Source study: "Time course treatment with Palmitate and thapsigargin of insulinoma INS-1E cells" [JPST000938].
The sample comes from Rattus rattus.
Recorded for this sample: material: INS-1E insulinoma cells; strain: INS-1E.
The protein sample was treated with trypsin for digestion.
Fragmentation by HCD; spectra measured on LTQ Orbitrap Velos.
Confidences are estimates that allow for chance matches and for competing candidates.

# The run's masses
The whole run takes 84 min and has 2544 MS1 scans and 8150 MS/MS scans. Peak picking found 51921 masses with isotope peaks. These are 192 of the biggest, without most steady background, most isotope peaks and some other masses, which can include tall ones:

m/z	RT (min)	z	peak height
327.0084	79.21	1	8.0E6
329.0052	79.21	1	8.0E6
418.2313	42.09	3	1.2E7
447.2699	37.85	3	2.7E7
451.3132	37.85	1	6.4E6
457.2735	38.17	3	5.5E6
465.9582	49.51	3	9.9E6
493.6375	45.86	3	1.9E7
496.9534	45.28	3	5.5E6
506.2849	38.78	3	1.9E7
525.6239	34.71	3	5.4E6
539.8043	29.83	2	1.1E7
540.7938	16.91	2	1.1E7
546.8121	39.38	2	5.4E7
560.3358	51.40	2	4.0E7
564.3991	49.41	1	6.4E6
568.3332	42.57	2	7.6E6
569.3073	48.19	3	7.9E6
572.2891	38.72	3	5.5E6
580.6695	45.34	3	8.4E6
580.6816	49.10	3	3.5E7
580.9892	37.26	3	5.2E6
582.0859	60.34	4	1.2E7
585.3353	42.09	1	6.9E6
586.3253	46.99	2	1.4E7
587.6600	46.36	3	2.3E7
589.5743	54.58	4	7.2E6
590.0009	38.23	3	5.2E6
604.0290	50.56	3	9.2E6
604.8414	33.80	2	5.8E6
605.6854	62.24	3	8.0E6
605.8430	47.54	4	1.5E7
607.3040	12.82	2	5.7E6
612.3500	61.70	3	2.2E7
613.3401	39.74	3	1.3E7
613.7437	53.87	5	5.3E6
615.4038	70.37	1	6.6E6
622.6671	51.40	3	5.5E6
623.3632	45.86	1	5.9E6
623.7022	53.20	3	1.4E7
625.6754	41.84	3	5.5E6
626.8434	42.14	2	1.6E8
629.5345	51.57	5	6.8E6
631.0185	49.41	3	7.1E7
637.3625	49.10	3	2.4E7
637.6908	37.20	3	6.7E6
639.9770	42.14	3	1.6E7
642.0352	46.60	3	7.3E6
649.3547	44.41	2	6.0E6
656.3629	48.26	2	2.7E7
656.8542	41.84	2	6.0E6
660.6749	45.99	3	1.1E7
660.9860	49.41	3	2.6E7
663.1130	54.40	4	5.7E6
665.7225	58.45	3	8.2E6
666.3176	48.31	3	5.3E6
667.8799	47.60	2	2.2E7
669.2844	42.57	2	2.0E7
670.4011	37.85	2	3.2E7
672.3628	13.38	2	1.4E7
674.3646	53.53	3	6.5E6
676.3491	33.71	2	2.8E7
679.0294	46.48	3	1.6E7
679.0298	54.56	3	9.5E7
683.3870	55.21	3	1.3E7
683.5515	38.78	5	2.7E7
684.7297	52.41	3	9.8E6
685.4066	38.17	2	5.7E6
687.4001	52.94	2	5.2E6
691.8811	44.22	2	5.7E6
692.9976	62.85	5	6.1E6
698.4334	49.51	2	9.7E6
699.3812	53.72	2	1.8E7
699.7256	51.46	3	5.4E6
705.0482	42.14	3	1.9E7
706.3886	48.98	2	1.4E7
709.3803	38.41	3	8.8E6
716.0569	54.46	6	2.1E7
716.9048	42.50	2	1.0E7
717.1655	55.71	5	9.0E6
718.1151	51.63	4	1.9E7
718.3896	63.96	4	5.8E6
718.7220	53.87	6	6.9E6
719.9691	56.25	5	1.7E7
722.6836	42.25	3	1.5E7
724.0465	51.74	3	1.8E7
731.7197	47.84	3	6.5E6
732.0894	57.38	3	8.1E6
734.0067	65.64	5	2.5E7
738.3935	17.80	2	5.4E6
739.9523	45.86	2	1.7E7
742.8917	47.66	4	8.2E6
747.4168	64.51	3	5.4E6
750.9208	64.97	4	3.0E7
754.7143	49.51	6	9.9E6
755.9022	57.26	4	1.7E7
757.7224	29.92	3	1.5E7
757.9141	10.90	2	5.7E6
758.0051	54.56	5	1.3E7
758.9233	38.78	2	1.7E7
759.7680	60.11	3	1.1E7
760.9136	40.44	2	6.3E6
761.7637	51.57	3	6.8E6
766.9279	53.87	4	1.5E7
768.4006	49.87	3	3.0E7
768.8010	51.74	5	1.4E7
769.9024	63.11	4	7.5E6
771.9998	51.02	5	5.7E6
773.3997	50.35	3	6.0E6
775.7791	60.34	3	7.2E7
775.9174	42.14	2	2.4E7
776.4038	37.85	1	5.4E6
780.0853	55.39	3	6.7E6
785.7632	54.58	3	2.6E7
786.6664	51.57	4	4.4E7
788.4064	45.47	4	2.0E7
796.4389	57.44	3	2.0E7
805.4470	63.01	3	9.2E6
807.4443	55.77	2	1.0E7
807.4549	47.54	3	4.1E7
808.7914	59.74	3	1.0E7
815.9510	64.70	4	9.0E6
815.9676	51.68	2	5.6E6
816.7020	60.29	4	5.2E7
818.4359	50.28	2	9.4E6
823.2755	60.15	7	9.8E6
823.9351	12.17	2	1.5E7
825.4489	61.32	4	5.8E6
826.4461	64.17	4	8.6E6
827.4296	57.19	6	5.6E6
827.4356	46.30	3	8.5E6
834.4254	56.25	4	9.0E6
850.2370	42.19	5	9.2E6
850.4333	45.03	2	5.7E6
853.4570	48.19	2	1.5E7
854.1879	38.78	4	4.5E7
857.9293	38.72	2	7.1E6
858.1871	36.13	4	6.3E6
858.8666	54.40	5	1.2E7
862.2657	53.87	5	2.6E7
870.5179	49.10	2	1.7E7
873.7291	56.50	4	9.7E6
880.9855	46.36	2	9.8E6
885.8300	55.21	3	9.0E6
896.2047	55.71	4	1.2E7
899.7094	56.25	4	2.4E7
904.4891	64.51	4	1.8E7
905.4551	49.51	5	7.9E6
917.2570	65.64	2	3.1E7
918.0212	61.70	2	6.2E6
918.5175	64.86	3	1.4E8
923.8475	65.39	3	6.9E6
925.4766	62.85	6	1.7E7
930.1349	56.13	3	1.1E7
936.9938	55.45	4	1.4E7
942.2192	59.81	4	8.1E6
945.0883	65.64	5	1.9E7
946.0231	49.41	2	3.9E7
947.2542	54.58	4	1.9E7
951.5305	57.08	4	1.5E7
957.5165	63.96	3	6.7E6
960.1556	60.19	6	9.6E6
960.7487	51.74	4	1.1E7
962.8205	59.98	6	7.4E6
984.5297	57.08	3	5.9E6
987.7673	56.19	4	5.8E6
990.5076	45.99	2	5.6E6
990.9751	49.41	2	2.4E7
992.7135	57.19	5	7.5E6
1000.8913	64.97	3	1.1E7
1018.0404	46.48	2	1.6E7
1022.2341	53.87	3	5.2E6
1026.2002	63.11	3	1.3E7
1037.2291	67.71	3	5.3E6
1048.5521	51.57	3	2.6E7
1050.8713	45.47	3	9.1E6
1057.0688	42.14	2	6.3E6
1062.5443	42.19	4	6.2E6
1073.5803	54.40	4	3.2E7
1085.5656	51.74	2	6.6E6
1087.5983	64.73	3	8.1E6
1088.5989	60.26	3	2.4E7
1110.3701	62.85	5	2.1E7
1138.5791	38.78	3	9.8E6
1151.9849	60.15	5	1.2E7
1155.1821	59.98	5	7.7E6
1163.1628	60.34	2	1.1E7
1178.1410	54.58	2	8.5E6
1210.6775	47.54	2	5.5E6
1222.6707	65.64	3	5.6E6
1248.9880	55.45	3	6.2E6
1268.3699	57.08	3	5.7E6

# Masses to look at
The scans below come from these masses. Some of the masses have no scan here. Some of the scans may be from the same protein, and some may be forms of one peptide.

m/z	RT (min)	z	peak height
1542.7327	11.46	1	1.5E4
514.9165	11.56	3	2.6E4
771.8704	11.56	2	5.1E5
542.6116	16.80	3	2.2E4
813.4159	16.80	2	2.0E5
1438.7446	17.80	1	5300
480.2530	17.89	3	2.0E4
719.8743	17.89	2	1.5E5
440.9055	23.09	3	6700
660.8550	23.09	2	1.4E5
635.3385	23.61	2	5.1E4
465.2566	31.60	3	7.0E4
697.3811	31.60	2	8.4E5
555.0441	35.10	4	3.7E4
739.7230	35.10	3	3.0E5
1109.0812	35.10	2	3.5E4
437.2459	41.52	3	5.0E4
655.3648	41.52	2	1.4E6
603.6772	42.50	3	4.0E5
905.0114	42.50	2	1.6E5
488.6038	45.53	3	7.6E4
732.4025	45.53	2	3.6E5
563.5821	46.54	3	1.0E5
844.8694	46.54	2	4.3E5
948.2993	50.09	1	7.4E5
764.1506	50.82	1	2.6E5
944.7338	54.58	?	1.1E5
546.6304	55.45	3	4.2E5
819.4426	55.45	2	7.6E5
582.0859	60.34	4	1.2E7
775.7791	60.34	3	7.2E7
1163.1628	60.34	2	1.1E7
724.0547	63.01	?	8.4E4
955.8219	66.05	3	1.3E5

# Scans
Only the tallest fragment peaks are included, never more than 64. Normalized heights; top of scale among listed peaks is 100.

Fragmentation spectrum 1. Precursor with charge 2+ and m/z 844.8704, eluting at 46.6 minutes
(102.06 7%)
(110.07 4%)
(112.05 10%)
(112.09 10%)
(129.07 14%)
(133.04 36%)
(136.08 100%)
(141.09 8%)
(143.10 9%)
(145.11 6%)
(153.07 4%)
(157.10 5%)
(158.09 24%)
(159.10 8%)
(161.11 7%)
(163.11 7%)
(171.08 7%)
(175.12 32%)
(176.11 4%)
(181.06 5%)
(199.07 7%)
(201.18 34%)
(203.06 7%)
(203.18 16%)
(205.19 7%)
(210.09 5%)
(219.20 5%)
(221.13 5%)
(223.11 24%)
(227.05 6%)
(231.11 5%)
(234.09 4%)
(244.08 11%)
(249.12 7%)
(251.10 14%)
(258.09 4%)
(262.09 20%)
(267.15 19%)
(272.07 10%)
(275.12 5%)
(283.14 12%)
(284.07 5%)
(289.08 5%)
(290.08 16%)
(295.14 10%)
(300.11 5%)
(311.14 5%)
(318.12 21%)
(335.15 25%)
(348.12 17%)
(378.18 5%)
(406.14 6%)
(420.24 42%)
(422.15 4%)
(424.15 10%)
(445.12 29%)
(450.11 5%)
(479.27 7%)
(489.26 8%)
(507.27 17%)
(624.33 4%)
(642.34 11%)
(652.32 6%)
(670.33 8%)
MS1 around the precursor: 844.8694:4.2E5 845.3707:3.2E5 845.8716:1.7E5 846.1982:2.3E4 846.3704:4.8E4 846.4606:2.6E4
Ranked matches:
* (itraq8)-DSYFFTC(cam)EC(cam)R	near certain, 99%
Protein: N-lysine methyltransferase SMYD2 (Smyd2, Q7M6Z3, Rattus norvegicus)
Fragment ions: immonium E at 102.06, immonium R-NH3 at 112.09, immonium C(cam) at 133.04, immonium Y at 136.08, y(1)-NH3+ at 158.09, y(1)+ at 175.12, y(2)-NH3+ at 318.12, y(2)+ at 335.15, b(1)+ at 420.24, int(C(cam)EC(cam)) at 450.11, a(2)+ at 479.27, b(2)-H2O+ at 489.26, b(2)+ at 507.27, a(3)+ at 642.34, b(3)-H2O+ at 652.32, b(3)+ at 670.33

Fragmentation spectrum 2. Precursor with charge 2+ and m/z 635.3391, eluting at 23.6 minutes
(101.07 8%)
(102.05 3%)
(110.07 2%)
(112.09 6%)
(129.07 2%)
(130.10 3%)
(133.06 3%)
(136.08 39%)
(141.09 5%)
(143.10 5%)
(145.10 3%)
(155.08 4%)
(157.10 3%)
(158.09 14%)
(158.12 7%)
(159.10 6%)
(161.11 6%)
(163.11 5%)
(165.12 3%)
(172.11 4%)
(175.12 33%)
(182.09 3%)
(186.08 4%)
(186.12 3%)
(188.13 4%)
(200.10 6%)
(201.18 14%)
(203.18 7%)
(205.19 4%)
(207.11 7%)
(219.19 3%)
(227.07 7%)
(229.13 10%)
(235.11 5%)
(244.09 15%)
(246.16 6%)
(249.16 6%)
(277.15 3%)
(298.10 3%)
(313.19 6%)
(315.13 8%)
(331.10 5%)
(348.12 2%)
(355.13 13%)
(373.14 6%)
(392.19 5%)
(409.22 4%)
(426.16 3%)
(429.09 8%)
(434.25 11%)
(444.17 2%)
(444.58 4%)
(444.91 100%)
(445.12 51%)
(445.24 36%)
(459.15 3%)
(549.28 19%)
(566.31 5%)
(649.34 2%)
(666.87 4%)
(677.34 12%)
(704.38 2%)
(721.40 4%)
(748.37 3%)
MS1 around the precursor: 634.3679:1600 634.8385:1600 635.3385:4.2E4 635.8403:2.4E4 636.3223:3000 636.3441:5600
Ranked matches:
* (itraq8)-EDQALYAR	near certain, 99%
Protein: 5-hydroxymethyl-dUMP N-hydrolase (Dnph1, O35820, Rattus norvegicus)
Fragment ions: immonium Q at 101.07, immonium E at 102.05, immonium R-NH3 at 112.09, immonium Y at 136.08, y(1)-NH3+ at 158.09, y(1)+ at 175.12, y(2)-NH3+ at 229.13, y(2)+ at 246.16, int(QAL) at 313.19, int(DQA) at 315.13, y(3)-NH3+ at 392.19, y(3)+ at 409.22, b(1)+ at 434.25, b(2)+ at 549.28, a(3)+ at 649.34, b(3)+ at 677.34, y(6)-NH3+ at 704.38, y(6)+ at 721.40, b(4)+ at 748.37

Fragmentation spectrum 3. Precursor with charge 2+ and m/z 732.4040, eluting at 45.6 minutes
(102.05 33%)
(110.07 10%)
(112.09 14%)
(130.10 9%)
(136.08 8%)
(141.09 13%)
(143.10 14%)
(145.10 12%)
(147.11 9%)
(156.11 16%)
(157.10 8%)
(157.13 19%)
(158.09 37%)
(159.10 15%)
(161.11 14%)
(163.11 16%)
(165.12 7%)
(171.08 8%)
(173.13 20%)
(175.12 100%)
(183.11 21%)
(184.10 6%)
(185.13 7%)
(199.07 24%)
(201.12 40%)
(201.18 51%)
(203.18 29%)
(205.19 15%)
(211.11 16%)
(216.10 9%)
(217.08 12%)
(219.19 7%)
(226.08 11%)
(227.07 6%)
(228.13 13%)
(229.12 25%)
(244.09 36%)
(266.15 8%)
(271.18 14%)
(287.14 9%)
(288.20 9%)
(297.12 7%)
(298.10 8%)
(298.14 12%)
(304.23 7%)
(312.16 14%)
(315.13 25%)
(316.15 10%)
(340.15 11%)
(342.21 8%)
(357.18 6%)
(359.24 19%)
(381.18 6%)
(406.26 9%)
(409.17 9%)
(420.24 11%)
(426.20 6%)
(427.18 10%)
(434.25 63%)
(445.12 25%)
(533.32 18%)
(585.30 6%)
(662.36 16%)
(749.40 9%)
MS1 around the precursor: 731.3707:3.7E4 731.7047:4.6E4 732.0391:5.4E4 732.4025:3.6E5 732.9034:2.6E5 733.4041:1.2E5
Ranked matches:
* (itraq8)-EVESLNEALR	near certain, 99%
Protein: Golgin subfamily A member 4 (Golga4, Q5U4E6, Rattus norvegicus)
Fragment ions: immonium E at 102.05, immonium R-NH3 at 112.09, y(1)-NH3+ at 158.09, y(1)+ at 175.12, y(2)-NH3+ at 271.18, y(2)+ at 288.20, int(NEA-H2O) at 297.12, int(VES-H2O) at 298.14, int(NEA) at 315.13, int(VES) at 316.15, y(3)-NH3+ at 342.21, int(LNE) at 357.18, y(3)+ at 359.24, a(1)+ at 406.26, b(1)+ at 434.25, b(2)+ at 533.32, y(5)-NH3+ at 585.30, b(3)+ at 662.36, b(4)+ at 749.40

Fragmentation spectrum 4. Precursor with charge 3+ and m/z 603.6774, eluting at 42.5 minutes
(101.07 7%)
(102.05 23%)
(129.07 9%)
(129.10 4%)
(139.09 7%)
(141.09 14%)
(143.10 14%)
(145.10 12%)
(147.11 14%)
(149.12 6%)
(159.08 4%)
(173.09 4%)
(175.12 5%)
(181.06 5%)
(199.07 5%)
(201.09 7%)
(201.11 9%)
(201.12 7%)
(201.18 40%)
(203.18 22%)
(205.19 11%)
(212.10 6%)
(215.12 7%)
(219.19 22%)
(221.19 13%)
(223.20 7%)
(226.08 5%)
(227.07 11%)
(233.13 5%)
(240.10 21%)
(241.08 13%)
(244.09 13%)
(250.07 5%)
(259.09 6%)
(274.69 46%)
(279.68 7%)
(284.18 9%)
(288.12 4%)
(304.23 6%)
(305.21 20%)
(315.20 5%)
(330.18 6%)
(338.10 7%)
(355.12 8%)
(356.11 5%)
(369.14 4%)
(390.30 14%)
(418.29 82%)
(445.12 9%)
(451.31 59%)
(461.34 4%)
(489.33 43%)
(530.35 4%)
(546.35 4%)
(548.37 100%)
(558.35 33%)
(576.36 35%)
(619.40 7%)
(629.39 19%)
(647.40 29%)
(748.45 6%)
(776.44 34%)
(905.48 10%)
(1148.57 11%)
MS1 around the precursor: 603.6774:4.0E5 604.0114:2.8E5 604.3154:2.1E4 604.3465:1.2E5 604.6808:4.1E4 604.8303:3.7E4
Ranked matches:
* (itraq8)-LASAEEQDLPK(itraq8)	near certain, 99%
Protein: Phosphoacetylglucosamine mutase (Pgm3, A6I1U8, Rattus norvegicus)
Fragment ions: immonium Q at 101.07, immonium E at 102.05, int(AS) at 159.08, int(AE-CO) at 173.09, int(AE) at 201.09, int(EE-H2O) at 241.08, int(QD) at 244.09, int(EE) at 259.09, y(2)++ at 274.69, int(SAE) at 288.12, whole tag at 305.21, a(1)+ at 390.30, b(1)+ at 418.29, y(1)+ at 451.31, a(2)+ at 461.34, b(2)+ at 489.33, y(2)-H2O+ at 530.35, y(2)+ at 548.37, b(3)-H2O+ at 558.35, b(3)+ at 576.36, a(4)+ at 619.40, b(4)-H2O+ at 629.39, b(4)+ at 647.40, a(5)+ at 748.45, b(5)+ at 776.44, b(6)+ at 905.48, b(8)+ at 1148.57

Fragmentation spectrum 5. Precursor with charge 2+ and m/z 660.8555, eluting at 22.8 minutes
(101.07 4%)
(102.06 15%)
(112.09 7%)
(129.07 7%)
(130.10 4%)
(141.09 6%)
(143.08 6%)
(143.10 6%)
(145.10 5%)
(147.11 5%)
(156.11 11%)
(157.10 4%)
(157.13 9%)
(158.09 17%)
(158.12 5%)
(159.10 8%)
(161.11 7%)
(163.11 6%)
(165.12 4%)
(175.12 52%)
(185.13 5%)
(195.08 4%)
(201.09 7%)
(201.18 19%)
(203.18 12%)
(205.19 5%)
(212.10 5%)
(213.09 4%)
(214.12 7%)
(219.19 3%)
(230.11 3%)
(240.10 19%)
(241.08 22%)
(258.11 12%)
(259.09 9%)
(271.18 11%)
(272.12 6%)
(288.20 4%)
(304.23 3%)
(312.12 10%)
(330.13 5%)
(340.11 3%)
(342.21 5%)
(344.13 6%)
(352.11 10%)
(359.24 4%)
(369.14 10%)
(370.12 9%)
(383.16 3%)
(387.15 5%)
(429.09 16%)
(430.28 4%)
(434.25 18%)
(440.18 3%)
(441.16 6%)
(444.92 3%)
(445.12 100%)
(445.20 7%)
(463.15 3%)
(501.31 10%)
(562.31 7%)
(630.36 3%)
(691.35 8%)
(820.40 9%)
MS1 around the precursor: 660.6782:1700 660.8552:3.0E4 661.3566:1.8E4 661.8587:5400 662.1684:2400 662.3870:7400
Ranked matches:
* (itraq8)-EQEEAAALR	near certain, 99%
Protein: Exocyst complex component 8 (Exoc8, O54924, Rattus norvegicus)
Fragment ions: immonium Q at 101.07, immonium E at 102.06, immonium R-NH3 at 112.09, y(1)-NH3+ at 158.09, y(1)+ at 175.12, int(AAA) at 214.12, y(2)-NH3+ at 271.18, int(EAA) at 272.12, y(2)+ at 288.20, int(EEA-H2O) at 312.12, int(EEA) at 330.13, y(3)-NH3+ at 342.21, y(3)+ at 359.24, int(QEE-H2O) at 369.14, int(QEE) at 387.15, y(4)+ at 430.28, b(1)+ at 434.25, y(5)+ at 501.31, b(2)+ at 562.31, y(6)+ at 630.36, b(3)+ at 691.35, b(4)+ at 820.40

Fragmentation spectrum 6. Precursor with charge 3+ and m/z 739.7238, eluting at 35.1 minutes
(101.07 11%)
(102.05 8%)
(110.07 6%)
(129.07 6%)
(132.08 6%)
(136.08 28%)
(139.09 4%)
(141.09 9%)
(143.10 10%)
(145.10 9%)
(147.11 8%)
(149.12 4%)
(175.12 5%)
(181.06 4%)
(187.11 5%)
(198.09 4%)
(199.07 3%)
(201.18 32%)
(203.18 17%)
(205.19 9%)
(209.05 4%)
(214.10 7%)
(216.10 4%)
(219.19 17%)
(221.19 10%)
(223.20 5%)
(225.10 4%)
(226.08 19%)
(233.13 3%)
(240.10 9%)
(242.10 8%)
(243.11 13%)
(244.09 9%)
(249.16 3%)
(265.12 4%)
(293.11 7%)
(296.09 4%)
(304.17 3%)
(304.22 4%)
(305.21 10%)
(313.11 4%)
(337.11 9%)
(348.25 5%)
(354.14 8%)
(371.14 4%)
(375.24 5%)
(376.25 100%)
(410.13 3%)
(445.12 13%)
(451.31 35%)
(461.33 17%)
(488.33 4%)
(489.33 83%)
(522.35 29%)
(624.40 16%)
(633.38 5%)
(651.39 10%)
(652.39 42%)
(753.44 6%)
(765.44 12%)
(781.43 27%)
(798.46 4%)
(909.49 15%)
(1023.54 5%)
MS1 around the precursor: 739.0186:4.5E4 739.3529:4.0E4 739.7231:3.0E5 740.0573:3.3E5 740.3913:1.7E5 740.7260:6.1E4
Ranked matches:
* (itraq8)-ALYEQNQSDVNEAK(itraq8)	near certain, 99%
Protein: DNA replication complex GINS protein PSF1 (Gins1, A0ABK0M5L5, Rattus norvegicus)
Fragment ions: immonium Q at 101.07, immonium E at 102.05, immonium Y at 136.08, int(QS-H2O) at 198.09, int(QS) at 216.10, int(NE-H2O) at 226.08, int(QN) at 243.11, int(NE) at 244.09, int(YE-CO) at 265.12, int(YE) at 293.11, whole tag at 305.21, a(1)+ at 348.25, b(1)+ at 376.25, y(1)+ at 451.31, a(2)+ at 461.33, b(2)+ at 489.33, y(2)+ at 522.35, a(3)+ at 624.40, y(3)-H2O+ at 633.38, y(3)+ at 651.39, b(3)+ at 652.39, a(4)+ at 753.44, y(4)+ at 765.44, b(4)+ at 781.43, b(5)+ at 909.49, b(6)+ at 1023.54

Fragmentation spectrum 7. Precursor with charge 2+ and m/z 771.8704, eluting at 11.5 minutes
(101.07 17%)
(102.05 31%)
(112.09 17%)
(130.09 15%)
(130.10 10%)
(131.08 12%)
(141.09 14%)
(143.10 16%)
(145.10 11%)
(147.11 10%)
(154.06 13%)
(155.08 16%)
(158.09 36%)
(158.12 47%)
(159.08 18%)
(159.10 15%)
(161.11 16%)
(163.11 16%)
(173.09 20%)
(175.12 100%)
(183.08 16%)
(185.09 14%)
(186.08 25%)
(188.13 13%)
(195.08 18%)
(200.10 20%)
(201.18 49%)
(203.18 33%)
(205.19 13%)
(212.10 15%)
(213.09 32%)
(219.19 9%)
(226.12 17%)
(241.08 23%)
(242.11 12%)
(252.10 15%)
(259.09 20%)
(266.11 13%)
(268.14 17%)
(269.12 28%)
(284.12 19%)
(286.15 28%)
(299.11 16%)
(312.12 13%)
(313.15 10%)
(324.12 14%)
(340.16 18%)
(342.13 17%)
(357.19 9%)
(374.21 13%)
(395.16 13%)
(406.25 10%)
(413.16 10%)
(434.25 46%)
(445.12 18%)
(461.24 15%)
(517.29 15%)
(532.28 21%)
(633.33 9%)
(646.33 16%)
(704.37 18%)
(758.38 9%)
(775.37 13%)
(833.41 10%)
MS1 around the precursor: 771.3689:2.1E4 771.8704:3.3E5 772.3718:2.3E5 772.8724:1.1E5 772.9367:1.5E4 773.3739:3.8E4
Ranked matches:
* (itraq8)-EM(ox)EEATASAQR	near certain, 99%
Protein: Vacuolar protein sorting-associated protein 18 homolog (Vps18, F7F0E9, Rattus norvegicus)
Fragment ions: immonium Q at 101.07, immonium E at 102.05, immonium R-NH3 at 112.09, y(1)-NH3+ at 158.09, y(1)+ at 175.12, y(2)-NH3+ at 286.15, y(3)-NH3+ at 357.19, y(3)+ at 374.21, a(1)+ at 406.25, b(1)+ at 434.25, y(4)+ at 461.24, b(2)-CH4SO+ at 517.29, y(5)+ at 532.28, y(6)+ at 633.33, b(3)-CH4SO+ at 646.33, y(7)+ at 704.37, b(4)-CH4SO+ at 775.37, y(8)+ at 833.41

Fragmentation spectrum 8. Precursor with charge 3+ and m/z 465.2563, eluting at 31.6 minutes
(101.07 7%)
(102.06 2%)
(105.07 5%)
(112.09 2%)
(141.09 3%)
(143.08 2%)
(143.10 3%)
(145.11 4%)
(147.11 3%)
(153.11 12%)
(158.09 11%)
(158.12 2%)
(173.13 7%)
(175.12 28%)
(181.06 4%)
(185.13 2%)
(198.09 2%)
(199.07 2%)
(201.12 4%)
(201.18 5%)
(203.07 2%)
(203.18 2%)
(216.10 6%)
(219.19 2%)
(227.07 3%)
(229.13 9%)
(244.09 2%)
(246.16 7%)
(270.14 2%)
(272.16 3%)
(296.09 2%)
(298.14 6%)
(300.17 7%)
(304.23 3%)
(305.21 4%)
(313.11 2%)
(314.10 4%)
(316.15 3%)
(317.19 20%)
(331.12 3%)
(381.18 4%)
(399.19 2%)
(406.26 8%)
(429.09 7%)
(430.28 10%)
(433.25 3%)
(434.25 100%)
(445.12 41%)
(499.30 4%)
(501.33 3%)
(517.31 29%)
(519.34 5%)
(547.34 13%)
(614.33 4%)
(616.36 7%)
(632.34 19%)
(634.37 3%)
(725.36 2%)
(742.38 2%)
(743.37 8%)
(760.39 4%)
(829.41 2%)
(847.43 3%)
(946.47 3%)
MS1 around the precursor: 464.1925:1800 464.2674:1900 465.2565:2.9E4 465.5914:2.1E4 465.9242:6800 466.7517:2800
Ranked matches:
* (itraq8)-EISQDSLAAR	near certain, 99%
Protein: Tight junction protein ZO-1 (Tjp1, A0A0G2K2P5, Rattus norvegicus)
Fragment ions: immonium Q at 101.07, immonium E at 102.06, immonium R-NH3 at 112.09, int(AA) at 143.08, y(1)-NH3+ at 158.09, int(IS-CO) at 173.13, y(1)+ at 175.12, int(LA) at 185.13, int(SQ-H2O) at 198.09, int(IS) at 201.12, int(DS) at 203.07, int(SQ) at 216.10, y(2)-NH3+ at 229.13, int(QD) at 244.09, y(2)+ at 246.16, int(SLA) at 272.16, int(DSL-H2O) at 298.14, y(3)-NH3+ at 300.17, whole tag at 305.21, int(SQD-H2O) at 313.11, int(DSL) at 316.15, y(3)+ at 317.19, int(SQD) at 331.12, a(1)+ at 406.26, y(4)+ at 430.28, b(1)+ at 434.25, y(5)-H2O+ at 499.30, y(5)+ at 517.31, a(2)+ at 519.34, b(2)+ at 547.34, y(6)-H2O+ at 614.33, b(3)-H2O+ at 616.36, y(6)+ at 632.34, b(3)+ at 634.37, y(7)-H2O+ at 742.38, y(7)-NH3+ at 743.37, y(7)+ at 760.39, y(8)-H2O+ at 829.41, y(8)+ at 847.43, b(6)-H2O+ at 946.47

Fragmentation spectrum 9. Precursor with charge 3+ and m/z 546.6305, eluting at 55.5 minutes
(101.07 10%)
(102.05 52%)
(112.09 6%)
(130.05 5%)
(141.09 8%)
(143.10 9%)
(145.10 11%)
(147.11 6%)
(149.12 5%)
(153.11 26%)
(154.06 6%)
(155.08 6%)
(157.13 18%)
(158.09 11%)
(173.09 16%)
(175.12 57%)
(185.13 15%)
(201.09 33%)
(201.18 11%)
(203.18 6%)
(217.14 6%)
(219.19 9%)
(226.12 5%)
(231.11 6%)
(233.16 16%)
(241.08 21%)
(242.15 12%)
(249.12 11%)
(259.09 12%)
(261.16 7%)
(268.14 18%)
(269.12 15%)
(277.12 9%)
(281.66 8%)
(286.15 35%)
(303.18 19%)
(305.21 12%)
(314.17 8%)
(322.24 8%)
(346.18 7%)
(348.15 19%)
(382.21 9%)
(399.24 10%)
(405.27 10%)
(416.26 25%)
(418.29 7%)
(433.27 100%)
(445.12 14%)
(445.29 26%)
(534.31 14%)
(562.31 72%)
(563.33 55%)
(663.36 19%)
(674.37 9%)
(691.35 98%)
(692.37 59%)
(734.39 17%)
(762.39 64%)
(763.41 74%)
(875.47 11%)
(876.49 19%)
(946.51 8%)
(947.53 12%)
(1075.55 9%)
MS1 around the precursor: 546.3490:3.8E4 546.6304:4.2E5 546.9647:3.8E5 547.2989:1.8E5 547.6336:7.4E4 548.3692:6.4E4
Ranked matches:
* (itraq8)-QEEALAEFLQR	near certain, 99%
Protein: Vacuolar protein sorting-associated protein 18 homolog (Vps18, F7F0E9, Rattus norvegicus)
Fragment ions: immonium Q at 101.07, immonium E at 102.05, immonium R-NH3 at 112.09, int(AL-CO) at 157.13, y(1)-NH3+ at 158.09, int(EA-CO) at 173.09, y(1)+ at 175.12, int(AL) at 185.13, int(EA) at 201.09, int(FL-CO) at 233.16, int(EE-H2O) at 241.08, int(LQ) at 242.15, int(EF-CO) at 249.12, int(EE) at 259.09, int(FL) at 261.16, int(EF) at 277.12, y(2)-NH3+ at 286.15, y(2)+ at 303.18, whole tag at 305.21, int(EAL) at 314.17, int(AEF) at 348.15, y(6)++ at 382.21, y(3)-NH3+ at 399.24, a(1)+ at 405.27, y(3)+ at 416.26, b(1)+ at 433.27, a(2)+ at 534.31, b(2)+ at 562.31, y(4)+ at 563.33, a(3)+ at 663.36, y(5)-H2O+ at 674.37, b(3)+ at 691.35, y(5)+ at 692.37, a(4)+ at 734.39, b(4)+ at 762.39, y(6)+ at 763.41, b(5)+ at 875.47, y(7)+ at 876.49, b(6)+ at 946.51, y(8)+ at 947.53, b(7)+ at 1075.55

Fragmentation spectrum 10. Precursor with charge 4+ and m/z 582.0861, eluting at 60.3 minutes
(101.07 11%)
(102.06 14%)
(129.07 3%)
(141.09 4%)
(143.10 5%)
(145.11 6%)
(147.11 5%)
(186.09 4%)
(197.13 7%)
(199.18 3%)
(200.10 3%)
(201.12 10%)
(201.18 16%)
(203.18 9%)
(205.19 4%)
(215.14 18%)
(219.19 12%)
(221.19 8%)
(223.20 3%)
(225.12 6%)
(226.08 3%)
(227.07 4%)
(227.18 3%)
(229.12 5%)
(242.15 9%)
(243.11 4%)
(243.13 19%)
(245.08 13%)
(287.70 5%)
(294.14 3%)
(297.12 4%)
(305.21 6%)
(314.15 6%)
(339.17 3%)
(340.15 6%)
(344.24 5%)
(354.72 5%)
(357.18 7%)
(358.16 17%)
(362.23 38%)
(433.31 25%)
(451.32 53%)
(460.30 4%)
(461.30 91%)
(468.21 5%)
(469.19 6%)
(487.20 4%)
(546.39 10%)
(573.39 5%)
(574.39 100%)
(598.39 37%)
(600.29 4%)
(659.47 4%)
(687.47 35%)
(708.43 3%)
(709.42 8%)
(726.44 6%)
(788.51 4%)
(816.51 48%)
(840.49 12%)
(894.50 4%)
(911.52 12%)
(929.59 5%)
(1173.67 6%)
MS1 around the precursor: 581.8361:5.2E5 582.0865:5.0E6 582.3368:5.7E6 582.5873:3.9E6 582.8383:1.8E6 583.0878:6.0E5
Ranked matches:
* (itraq8)-GVLLEIEDLQANQFK(itraq8)	near certain, 99%
Protein: IQ motif containing GTPase activating protein 1 (Iqgap1, A0A8I6AJK7, Rattus norvegicus)
Fragment ions: immonium Q at 101.07, immonium E at 102.06, int(AN) at 186.09, int(LL-CO) at 199.18, int(QA) at 200.10, int(DL-CO) at 201.12, int(LE-CO) at 215.14, int(LE-H2O) at 225.12, int(ED-H2O) at 227.07, int(LL) at 227.18, int(DL) at 229.12, int(LQ) at 242.15, int(NQ) at 243.11, int(LE) at 243.13, int(ED) at 245.08, whole tag at 305.21, int(QAN) at 314.15, int(IED-H2O) at 340.15, int(DLQ) at 357.18, int(IED) at 358.16, b(1)+ at 362.23, a(2)+ at 433.31, y(1)+ at 451.32, b(2)+ at 461.30, int(EIED) at 487.20, a(3)+ at 546.39, b(3)+ at 574.39, y(2)+ at 598.39, a(4)+ at 659.47, b(4)+ at 687.47, y(3)-H2O+ at 708.43, y(3)-NH3+ at 709.42, y(3)+ at 726.44, a(5)+ at 788.51, b(5)+ at 816.51, y(4)+ at 840.49, y(5)-NH3+ at 894.50, y(5)+ at 911.52, b(6)+ at 929.59, b(8)+ at 1173.67

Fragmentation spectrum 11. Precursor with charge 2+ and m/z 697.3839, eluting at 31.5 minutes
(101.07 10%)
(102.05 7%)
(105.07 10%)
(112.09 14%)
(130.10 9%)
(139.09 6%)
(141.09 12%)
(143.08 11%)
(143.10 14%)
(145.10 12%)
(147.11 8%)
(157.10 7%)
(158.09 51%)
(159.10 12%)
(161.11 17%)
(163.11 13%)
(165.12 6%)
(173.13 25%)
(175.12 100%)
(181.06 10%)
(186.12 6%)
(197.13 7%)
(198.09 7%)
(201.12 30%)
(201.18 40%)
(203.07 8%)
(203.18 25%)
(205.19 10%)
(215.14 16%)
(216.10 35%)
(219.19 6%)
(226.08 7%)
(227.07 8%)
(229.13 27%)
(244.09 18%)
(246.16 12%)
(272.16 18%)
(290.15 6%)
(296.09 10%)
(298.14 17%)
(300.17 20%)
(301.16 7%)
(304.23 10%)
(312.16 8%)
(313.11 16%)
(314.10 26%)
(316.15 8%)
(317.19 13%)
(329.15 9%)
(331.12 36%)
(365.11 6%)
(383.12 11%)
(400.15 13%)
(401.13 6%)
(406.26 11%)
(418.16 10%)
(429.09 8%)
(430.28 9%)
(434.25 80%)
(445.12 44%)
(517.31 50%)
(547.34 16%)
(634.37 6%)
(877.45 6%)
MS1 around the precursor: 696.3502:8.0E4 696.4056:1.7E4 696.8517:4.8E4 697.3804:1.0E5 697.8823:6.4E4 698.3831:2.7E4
The same neutral mass as scan 8, in a different charge state and at about the same time. Recurring here: scan 8's b(1)+, b(2)+, b(3)+, y(1)+, y(2)+, y(3)+, y(4)+ and y(5)+.
Ranked matches:
* (itraq8)-EISQDSLAAR	near certain, 99%
Protein: Tight junction protein ZO-1 (Tjp1, A0A0G2K2P5, Rattus norvegicus)
Fragment ions: immonium Q at 101.07, immonium E at 102.05, immonium R-NH3 at 112.09, y(1)-NH3+ at 158.09, y(1)+ at 175.12, y(2)-NH3+ at 229.13, y(2)+ at 246.16, int(SLA) at 272.16, int(DSL-H2O) at 298.14, y(3)-NH3+ at 300.17, int(SQD-H2O) at 313.11, int(DSL) at 316.15, y(3)+ at 317.19, int(SQD) at 331.12, a(1)+ at 406.26, int(SQDS) at 418.16, y(4)+ at 430.28, b(1)+ at 434.25, y(5)+ at 517.31, b(2)+ at 547.34, b(3)+ at 634.37, b(5)+ at 877.45

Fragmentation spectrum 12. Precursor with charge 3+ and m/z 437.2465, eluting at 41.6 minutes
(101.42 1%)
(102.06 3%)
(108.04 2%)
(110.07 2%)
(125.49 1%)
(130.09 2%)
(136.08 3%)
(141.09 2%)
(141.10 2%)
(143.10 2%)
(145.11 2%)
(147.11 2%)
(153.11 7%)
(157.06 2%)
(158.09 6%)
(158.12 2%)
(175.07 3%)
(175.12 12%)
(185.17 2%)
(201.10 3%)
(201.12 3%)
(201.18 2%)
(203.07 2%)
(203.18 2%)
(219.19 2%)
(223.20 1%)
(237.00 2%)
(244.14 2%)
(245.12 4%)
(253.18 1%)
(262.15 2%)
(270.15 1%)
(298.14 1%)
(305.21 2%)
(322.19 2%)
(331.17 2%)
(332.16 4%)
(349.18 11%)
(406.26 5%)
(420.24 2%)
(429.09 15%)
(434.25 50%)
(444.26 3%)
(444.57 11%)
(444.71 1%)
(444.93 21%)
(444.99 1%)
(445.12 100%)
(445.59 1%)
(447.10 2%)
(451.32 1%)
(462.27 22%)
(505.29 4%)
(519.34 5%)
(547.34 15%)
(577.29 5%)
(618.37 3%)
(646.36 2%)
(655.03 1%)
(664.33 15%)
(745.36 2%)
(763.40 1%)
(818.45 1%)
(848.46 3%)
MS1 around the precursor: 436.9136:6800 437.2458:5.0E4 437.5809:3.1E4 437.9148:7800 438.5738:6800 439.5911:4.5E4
Ranked matches:
* (itraq8)-ELVSDISSR	near certain, 99%
Protein: AT hook containing transcription factor 1 (Ahctf1, A0A0G2K160, Rattus norvegicus)
Fragment ions: immonium E at 102.06, int(SS-H2O) at 157.06, y(1)-NH3+ at 158.09, int(SS) at 175.07, y(1)+ at 175.12, int(IS) at 201.12, int(SD) at 203.07, y(2)-H2O+ at 244.14, y(2)-NH3+ at 245.12, y(2)+ at 262.15, whole tag at 305.21, y(3)-H2O+ at 331.17, y(3)-NH3+ at 332.16, y(3)+ at 349.18, a(1)+ at 406.26, b(1)+ at 434.25, y(4)-H2O+ at 444.26, y(4)+ at 462.27, a(2)+ at 519.34, b(2)+ at 547.34, y(5)+ at 577.29, y(6)+ at 664.33, y(7)+ at 763.40, b(5)+ at 848.46

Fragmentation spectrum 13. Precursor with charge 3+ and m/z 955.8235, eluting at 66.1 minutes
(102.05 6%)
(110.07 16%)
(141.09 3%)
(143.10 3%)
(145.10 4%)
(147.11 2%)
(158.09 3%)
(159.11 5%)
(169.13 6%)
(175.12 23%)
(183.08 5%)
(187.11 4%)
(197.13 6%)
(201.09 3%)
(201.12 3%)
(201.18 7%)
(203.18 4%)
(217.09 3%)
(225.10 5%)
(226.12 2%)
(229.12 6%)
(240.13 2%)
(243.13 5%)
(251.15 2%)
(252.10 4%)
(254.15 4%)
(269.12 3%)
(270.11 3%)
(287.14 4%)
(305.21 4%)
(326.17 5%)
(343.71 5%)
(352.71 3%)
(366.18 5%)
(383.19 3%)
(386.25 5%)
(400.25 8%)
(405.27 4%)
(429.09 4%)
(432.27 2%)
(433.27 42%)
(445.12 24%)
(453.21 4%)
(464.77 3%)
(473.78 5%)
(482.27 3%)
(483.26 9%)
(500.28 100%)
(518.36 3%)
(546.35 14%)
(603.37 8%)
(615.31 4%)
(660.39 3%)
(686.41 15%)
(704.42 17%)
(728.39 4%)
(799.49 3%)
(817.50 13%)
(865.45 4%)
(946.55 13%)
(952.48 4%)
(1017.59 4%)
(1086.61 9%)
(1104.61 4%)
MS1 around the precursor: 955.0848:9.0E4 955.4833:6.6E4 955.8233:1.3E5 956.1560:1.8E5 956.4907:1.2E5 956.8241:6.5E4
Ranked matches:
* (itraq8)-QIGTIEASVEAFSEFSHLDPVER	near certain, 99%
Protein: AT hook containing transcription factor 1 (Ahctf1, A0A0G2K160, Rattus norvegicus)
Fragment ions: immonium E at 102.05, immonium H at 110.07, y(1)-NH3+ at 158.09, int(SV-CO) at 159.11, int(PV-CO) at 169.13, y(1)+ at 175.12, int(EA-H2O) at 183.08, int(SV) at 187.11, int(PV) at 197.13, int(EA) at 201.09, int(VE-CO) at 201.12, int(SH) at 225.10, int(VE) at 229.12, int(IE) at 243.13, int(HL) at 251.15, y(2)-NH3+ at 287.14, whole tag at 305.21, int(LDP) at 326.17, int(HLD) at 366.18, a(1)+ at 405.27, b(1)+ at 433.27, int(SHLD) at 453.21, y(4)-H2O+ at 482.27, y(4)-NH3+ at 483.26, y(4)+ at 500.28, a(2)+ at 518.36, b(2)+ at 546.35, b(3)+ at 603.37, y(5)+ at 615.31, b(4)-H2O+ at 686.41, b(4)+ at 704.42, y(6)+ at 728.39, b(5)-H2O+ at 799.49, b(5)+ at 817.50, y(7)+ at 865.45, b(6)+ at 946.55, y(8)+ at 952.48, b(7)+ at 1017.59, b(8)-H2O+ at 1086.61, b(8)+ at 1104.61

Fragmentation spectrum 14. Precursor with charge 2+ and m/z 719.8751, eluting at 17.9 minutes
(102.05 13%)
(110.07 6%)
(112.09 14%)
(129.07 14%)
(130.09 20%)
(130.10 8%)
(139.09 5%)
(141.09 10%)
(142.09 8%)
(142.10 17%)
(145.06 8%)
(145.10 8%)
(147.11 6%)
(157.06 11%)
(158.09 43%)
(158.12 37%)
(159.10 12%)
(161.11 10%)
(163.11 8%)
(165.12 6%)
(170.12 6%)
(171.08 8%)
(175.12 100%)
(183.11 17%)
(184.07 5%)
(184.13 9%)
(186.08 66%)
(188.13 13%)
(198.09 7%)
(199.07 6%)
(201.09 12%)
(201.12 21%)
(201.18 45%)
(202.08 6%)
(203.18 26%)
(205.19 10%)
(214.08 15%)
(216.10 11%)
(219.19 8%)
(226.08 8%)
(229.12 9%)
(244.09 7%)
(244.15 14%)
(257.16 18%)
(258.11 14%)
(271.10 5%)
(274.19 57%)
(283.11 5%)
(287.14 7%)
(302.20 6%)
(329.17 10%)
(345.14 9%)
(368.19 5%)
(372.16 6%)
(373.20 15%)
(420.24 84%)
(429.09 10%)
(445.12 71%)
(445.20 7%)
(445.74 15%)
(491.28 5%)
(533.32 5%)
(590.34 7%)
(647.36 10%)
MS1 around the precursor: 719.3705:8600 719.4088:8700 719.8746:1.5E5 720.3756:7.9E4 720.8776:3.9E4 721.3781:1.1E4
Ranked matches:
* (itraq8)-DLGGSSSGAEVR	near certain, 99%
Protein: LIM domain 7 (Lmo7, A0ABK0LP56, Rattus norvegicus)
Fragment ions: immonium E at 102.05, immonium R-NH3 at 112.09, y(1)-NH3+ at 158.09, y(1)+ at 175.12, int(GGS-H2O) at 184.07, int(SGA-H2O) at 198.09, int(GGS) at 202.08, int(SGA) at 216.10, y(2)-NH3+ at 257.16, int(GAE) at 258.11, y(2)+ at 274.19, int(SGAE) at 345.14, b(1)+ at 420.24, y(10)-NH3++ at 445.20, b(2)+ at 533.32, b(3)+ at 590.34, b(4)+ at 647.36

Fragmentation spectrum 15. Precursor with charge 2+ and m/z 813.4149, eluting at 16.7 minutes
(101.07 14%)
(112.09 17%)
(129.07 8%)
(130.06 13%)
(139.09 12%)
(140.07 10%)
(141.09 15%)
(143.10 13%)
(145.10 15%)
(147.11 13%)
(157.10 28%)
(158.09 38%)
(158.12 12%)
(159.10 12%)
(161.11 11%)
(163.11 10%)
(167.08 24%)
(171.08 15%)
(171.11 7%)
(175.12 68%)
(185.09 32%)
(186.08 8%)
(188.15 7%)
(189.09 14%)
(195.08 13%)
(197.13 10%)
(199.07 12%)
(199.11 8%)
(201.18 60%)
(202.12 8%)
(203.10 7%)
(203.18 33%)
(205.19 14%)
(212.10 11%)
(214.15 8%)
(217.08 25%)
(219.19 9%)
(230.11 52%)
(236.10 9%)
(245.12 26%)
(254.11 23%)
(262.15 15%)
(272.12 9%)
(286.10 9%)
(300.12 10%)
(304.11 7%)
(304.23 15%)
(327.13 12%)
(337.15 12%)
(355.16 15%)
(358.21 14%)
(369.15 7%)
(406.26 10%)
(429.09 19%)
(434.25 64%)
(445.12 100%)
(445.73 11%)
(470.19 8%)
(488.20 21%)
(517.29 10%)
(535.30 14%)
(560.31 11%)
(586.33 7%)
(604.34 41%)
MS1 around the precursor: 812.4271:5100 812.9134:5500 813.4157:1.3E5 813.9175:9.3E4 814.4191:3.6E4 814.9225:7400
Ranked matches:
* (itraq8)-ETPSSTDTQLSR	very likely, 90%
Protein: FH2 domain-containing protein 1 (Fhdc1, D3ZL83, Rattus norvegicus)
Fragment ions: immonium Q at 101.07, immonium R-NH3 at 112.09, y(1)-NH3+ at 158.09, y(1)+ at 175.12, y(2)-NH3+ at 245.12, int(PSS-H2O) at 254.11, y(2)+ at 262.15, int(PSS) at 272.12, int(STD-H2O) at 286.10, int(STD) at 304.11, y(3)-NH3+ at 358.21, a(1)+ at 406.26, b(1)+ at 434.25, int(PSSTD) at 488.20, b(2)-H2O+ at 517.29, b(2)+ at 535.30, y(5)-H2O+ at 586.33, y(5)+ at 604.34

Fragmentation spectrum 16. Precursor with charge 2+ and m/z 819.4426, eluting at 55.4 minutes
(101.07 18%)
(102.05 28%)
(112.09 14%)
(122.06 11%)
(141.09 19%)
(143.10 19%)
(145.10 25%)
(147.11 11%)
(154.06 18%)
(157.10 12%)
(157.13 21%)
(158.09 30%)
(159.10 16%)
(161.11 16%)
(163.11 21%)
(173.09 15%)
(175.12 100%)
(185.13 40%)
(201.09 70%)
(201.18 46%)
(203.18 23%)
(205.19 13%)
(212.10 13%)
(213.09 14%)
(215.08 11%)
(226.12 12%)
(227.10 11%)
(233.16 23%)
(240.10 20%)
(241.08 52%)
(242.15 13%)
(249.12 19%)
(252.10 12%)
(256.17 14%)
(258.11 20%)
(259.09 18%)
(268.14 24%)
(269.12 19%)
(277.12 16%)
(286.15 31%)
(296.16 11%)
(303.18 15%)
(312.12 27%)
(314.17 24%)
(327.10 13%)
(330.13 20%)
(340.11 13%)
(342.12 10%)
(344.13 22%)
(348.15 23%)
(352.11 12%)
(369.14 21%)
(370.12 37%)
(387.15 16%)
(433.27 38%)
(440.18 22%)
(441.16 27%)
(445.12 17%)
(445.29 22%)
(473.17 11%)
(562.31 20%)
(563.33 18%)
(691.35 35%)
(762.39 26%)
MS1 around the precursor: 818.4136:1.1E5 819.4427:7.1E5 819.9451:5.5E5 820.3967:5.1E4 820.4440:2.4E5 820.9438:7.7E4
The same neutral mass as scan 9, in a different charge state and at about the same time. The peaks in common include that scan's b(1)+, b(2)+, b(3)+, b(4)+, y(1)+, y(2)+ and y(4)+.
Ranked matches:
* (itraq8)-QEEALAEFLQR	near certain, 99%
Protein: Vacuolar protein sorting-associated protein 18 homolog (Vps18, F7F0E9, Rattus norvegicus)
Fragment ions: immonium Q at 101.07, immonium E at 102.05, immonium R-NH3 at 112.09, y(1)-NH3+ at 158.09, y(1)+ at 175.12, int(ALA) at 256.17, y(2)-NH3+ at 286.15, int(EAL-H2O) at 296.16, y(2)+ at 303.18, int(EEA-H2O) at 312.12, int(EAL) at 314.17, int(EEA) at 330.13, int(AEF) at 348.15, b(1)+ at 433.27, b(2)+ at 562.31, y(4)+ at 563.33, b(3)+ at 691.35, b(4)+ at 762.39

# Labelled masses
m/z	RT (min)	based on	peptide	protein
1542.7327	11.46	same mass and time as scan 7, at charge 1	(itraq8)-EM(ox)EEATASAQR	Vps18
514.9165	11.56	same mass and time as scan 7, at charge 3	(itraq8)-EM(ox)EEATASAQR	Vps18
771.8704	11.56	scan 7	(itraq8)-EM(ox)EEATASAQR	Vps18
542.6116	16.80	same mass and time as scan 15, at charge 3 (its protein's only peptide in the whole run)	(itraq8)-ETPSSTDTQLSR	Fhdc1 (rests on one peptide)
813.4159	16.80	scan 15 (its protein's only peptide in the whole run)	(itraq8)-ETPSSTDTQLSR	Fhdc1 (rests on one peptide)
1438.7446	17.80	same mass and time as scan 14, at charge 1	(itraq8)-DLGGSSSGAEVR	Lmo7
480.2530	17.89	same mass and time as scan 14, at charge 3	(itraq8)-DLGGSSSGAEVR	Lmo7
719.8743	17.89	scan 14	(itraq8)-DLGGSSSGAEVR	Lmo7
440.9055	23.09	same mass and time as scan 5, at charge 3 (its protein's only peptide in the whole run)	(itraq8)-EQEEAAALR	Exoc8 (rests on one peptide)
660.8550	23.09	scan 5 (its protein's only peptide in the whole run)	(itraq8)-EQEEAAALR	Exoc8 (rests on one peptide)
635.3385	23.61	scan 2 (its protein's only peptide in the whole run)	(itraq8)-EDQALYAR	Dnph1 (rests on one peptide)
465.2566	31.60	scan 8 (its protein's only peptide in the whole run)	(itraq8)-EISQDSLAAR	Tjp1 (rests on one peptide)
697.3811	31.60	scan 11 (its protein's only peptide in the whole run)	(itraq8)-EISQDSLAAR	Tjp1 (rests on one peptide)
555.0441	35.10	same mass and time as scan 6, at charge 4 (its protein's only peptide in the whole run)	(itraq8)-ALYEQNQSDVNEAK(itraq8)	Gins1 (rests on one peptide)
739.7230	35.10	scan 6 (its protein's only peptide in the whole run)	(itraq8)-ALYEQNQSDVNEAK(itraq8)	Gins1 (rests on one peptide)
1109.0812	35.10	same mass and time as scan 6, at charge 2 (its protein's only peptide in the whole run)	(itraq8)-ALYEQNQSDVNEAK(itraq8)	Gins1 (rests on one peptide)
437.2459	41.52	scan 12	(itraq8)-ELVSDISSR	Ahctf1
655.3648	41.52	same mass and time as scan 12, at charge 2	(itraq8)-ELVSDISSR	Ahctf1
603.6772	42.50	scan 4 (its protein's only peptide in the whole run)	(itraq8)-LASAEEQDLPK(itraq8)	Pgm3 (rests on one peptide)
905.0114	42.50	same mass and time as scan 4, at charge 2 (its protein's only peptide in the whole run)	(itraq8)-LASAEEQDLPK(itraq8)	Pgm3 (rests on one peptide)
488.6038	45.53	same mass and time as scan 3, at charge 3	(itraq8)-EVESLNEALR	Golga4
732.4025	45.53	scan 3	(itraq8)-EVESLNEALR	Golga4
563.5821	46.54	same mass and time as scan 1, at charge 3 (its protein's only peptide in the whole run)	(itraq8)-DSYFFTC(cam)EC(cam)R	Smyd2 (rests on one peptide)
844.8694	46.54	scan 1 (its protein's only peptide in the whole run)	(itraq8)-DSYFFTC(cam)EC(cam)R	Smyd2 (rests on one peptide)
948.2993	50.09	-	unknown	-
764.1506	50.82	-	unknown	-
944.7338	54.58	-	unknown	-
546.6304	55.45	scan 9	(itraq8)-QEEALAEFLQR	Vps18
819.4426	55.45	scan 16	(itraq8)-QEEALAEFLQR	Vps18
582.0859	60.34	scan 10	(itraq8)-GVLLEIEDLQANQFK(itraq8)	Iqgap1
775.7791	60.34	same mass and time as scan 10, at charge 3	(itraq8)-GVLLEIEDLQANQFK(itraq8)	Iqgap1
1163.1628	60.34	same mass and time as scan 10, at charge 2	(itraq8)-GVLLEIEDLQANQFK(itraq8)	Iqgap1
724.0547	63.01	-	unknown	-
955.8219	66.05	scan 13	(itraq8)-QIGTIEASVEAFSEFSHLDPVER	Ahctf1

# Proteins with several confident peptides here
- Scans 7, 9 and 16: 2 peptides of Vacuolar protein sorting-associated protein 18 homolog (Vps18, F7F0E9, Rattus norvegicus). These scans cover residues 465-475 and 822-832 of its 973 residues.
- Scans 12 and 13: 2 peptides of AT hook containing transcription factor 1 (Ahctf1, A0A0G2K160, Rattus norvegicus). These scans cover residues 1457-1479 and 2189-2197 of its 2312 residues.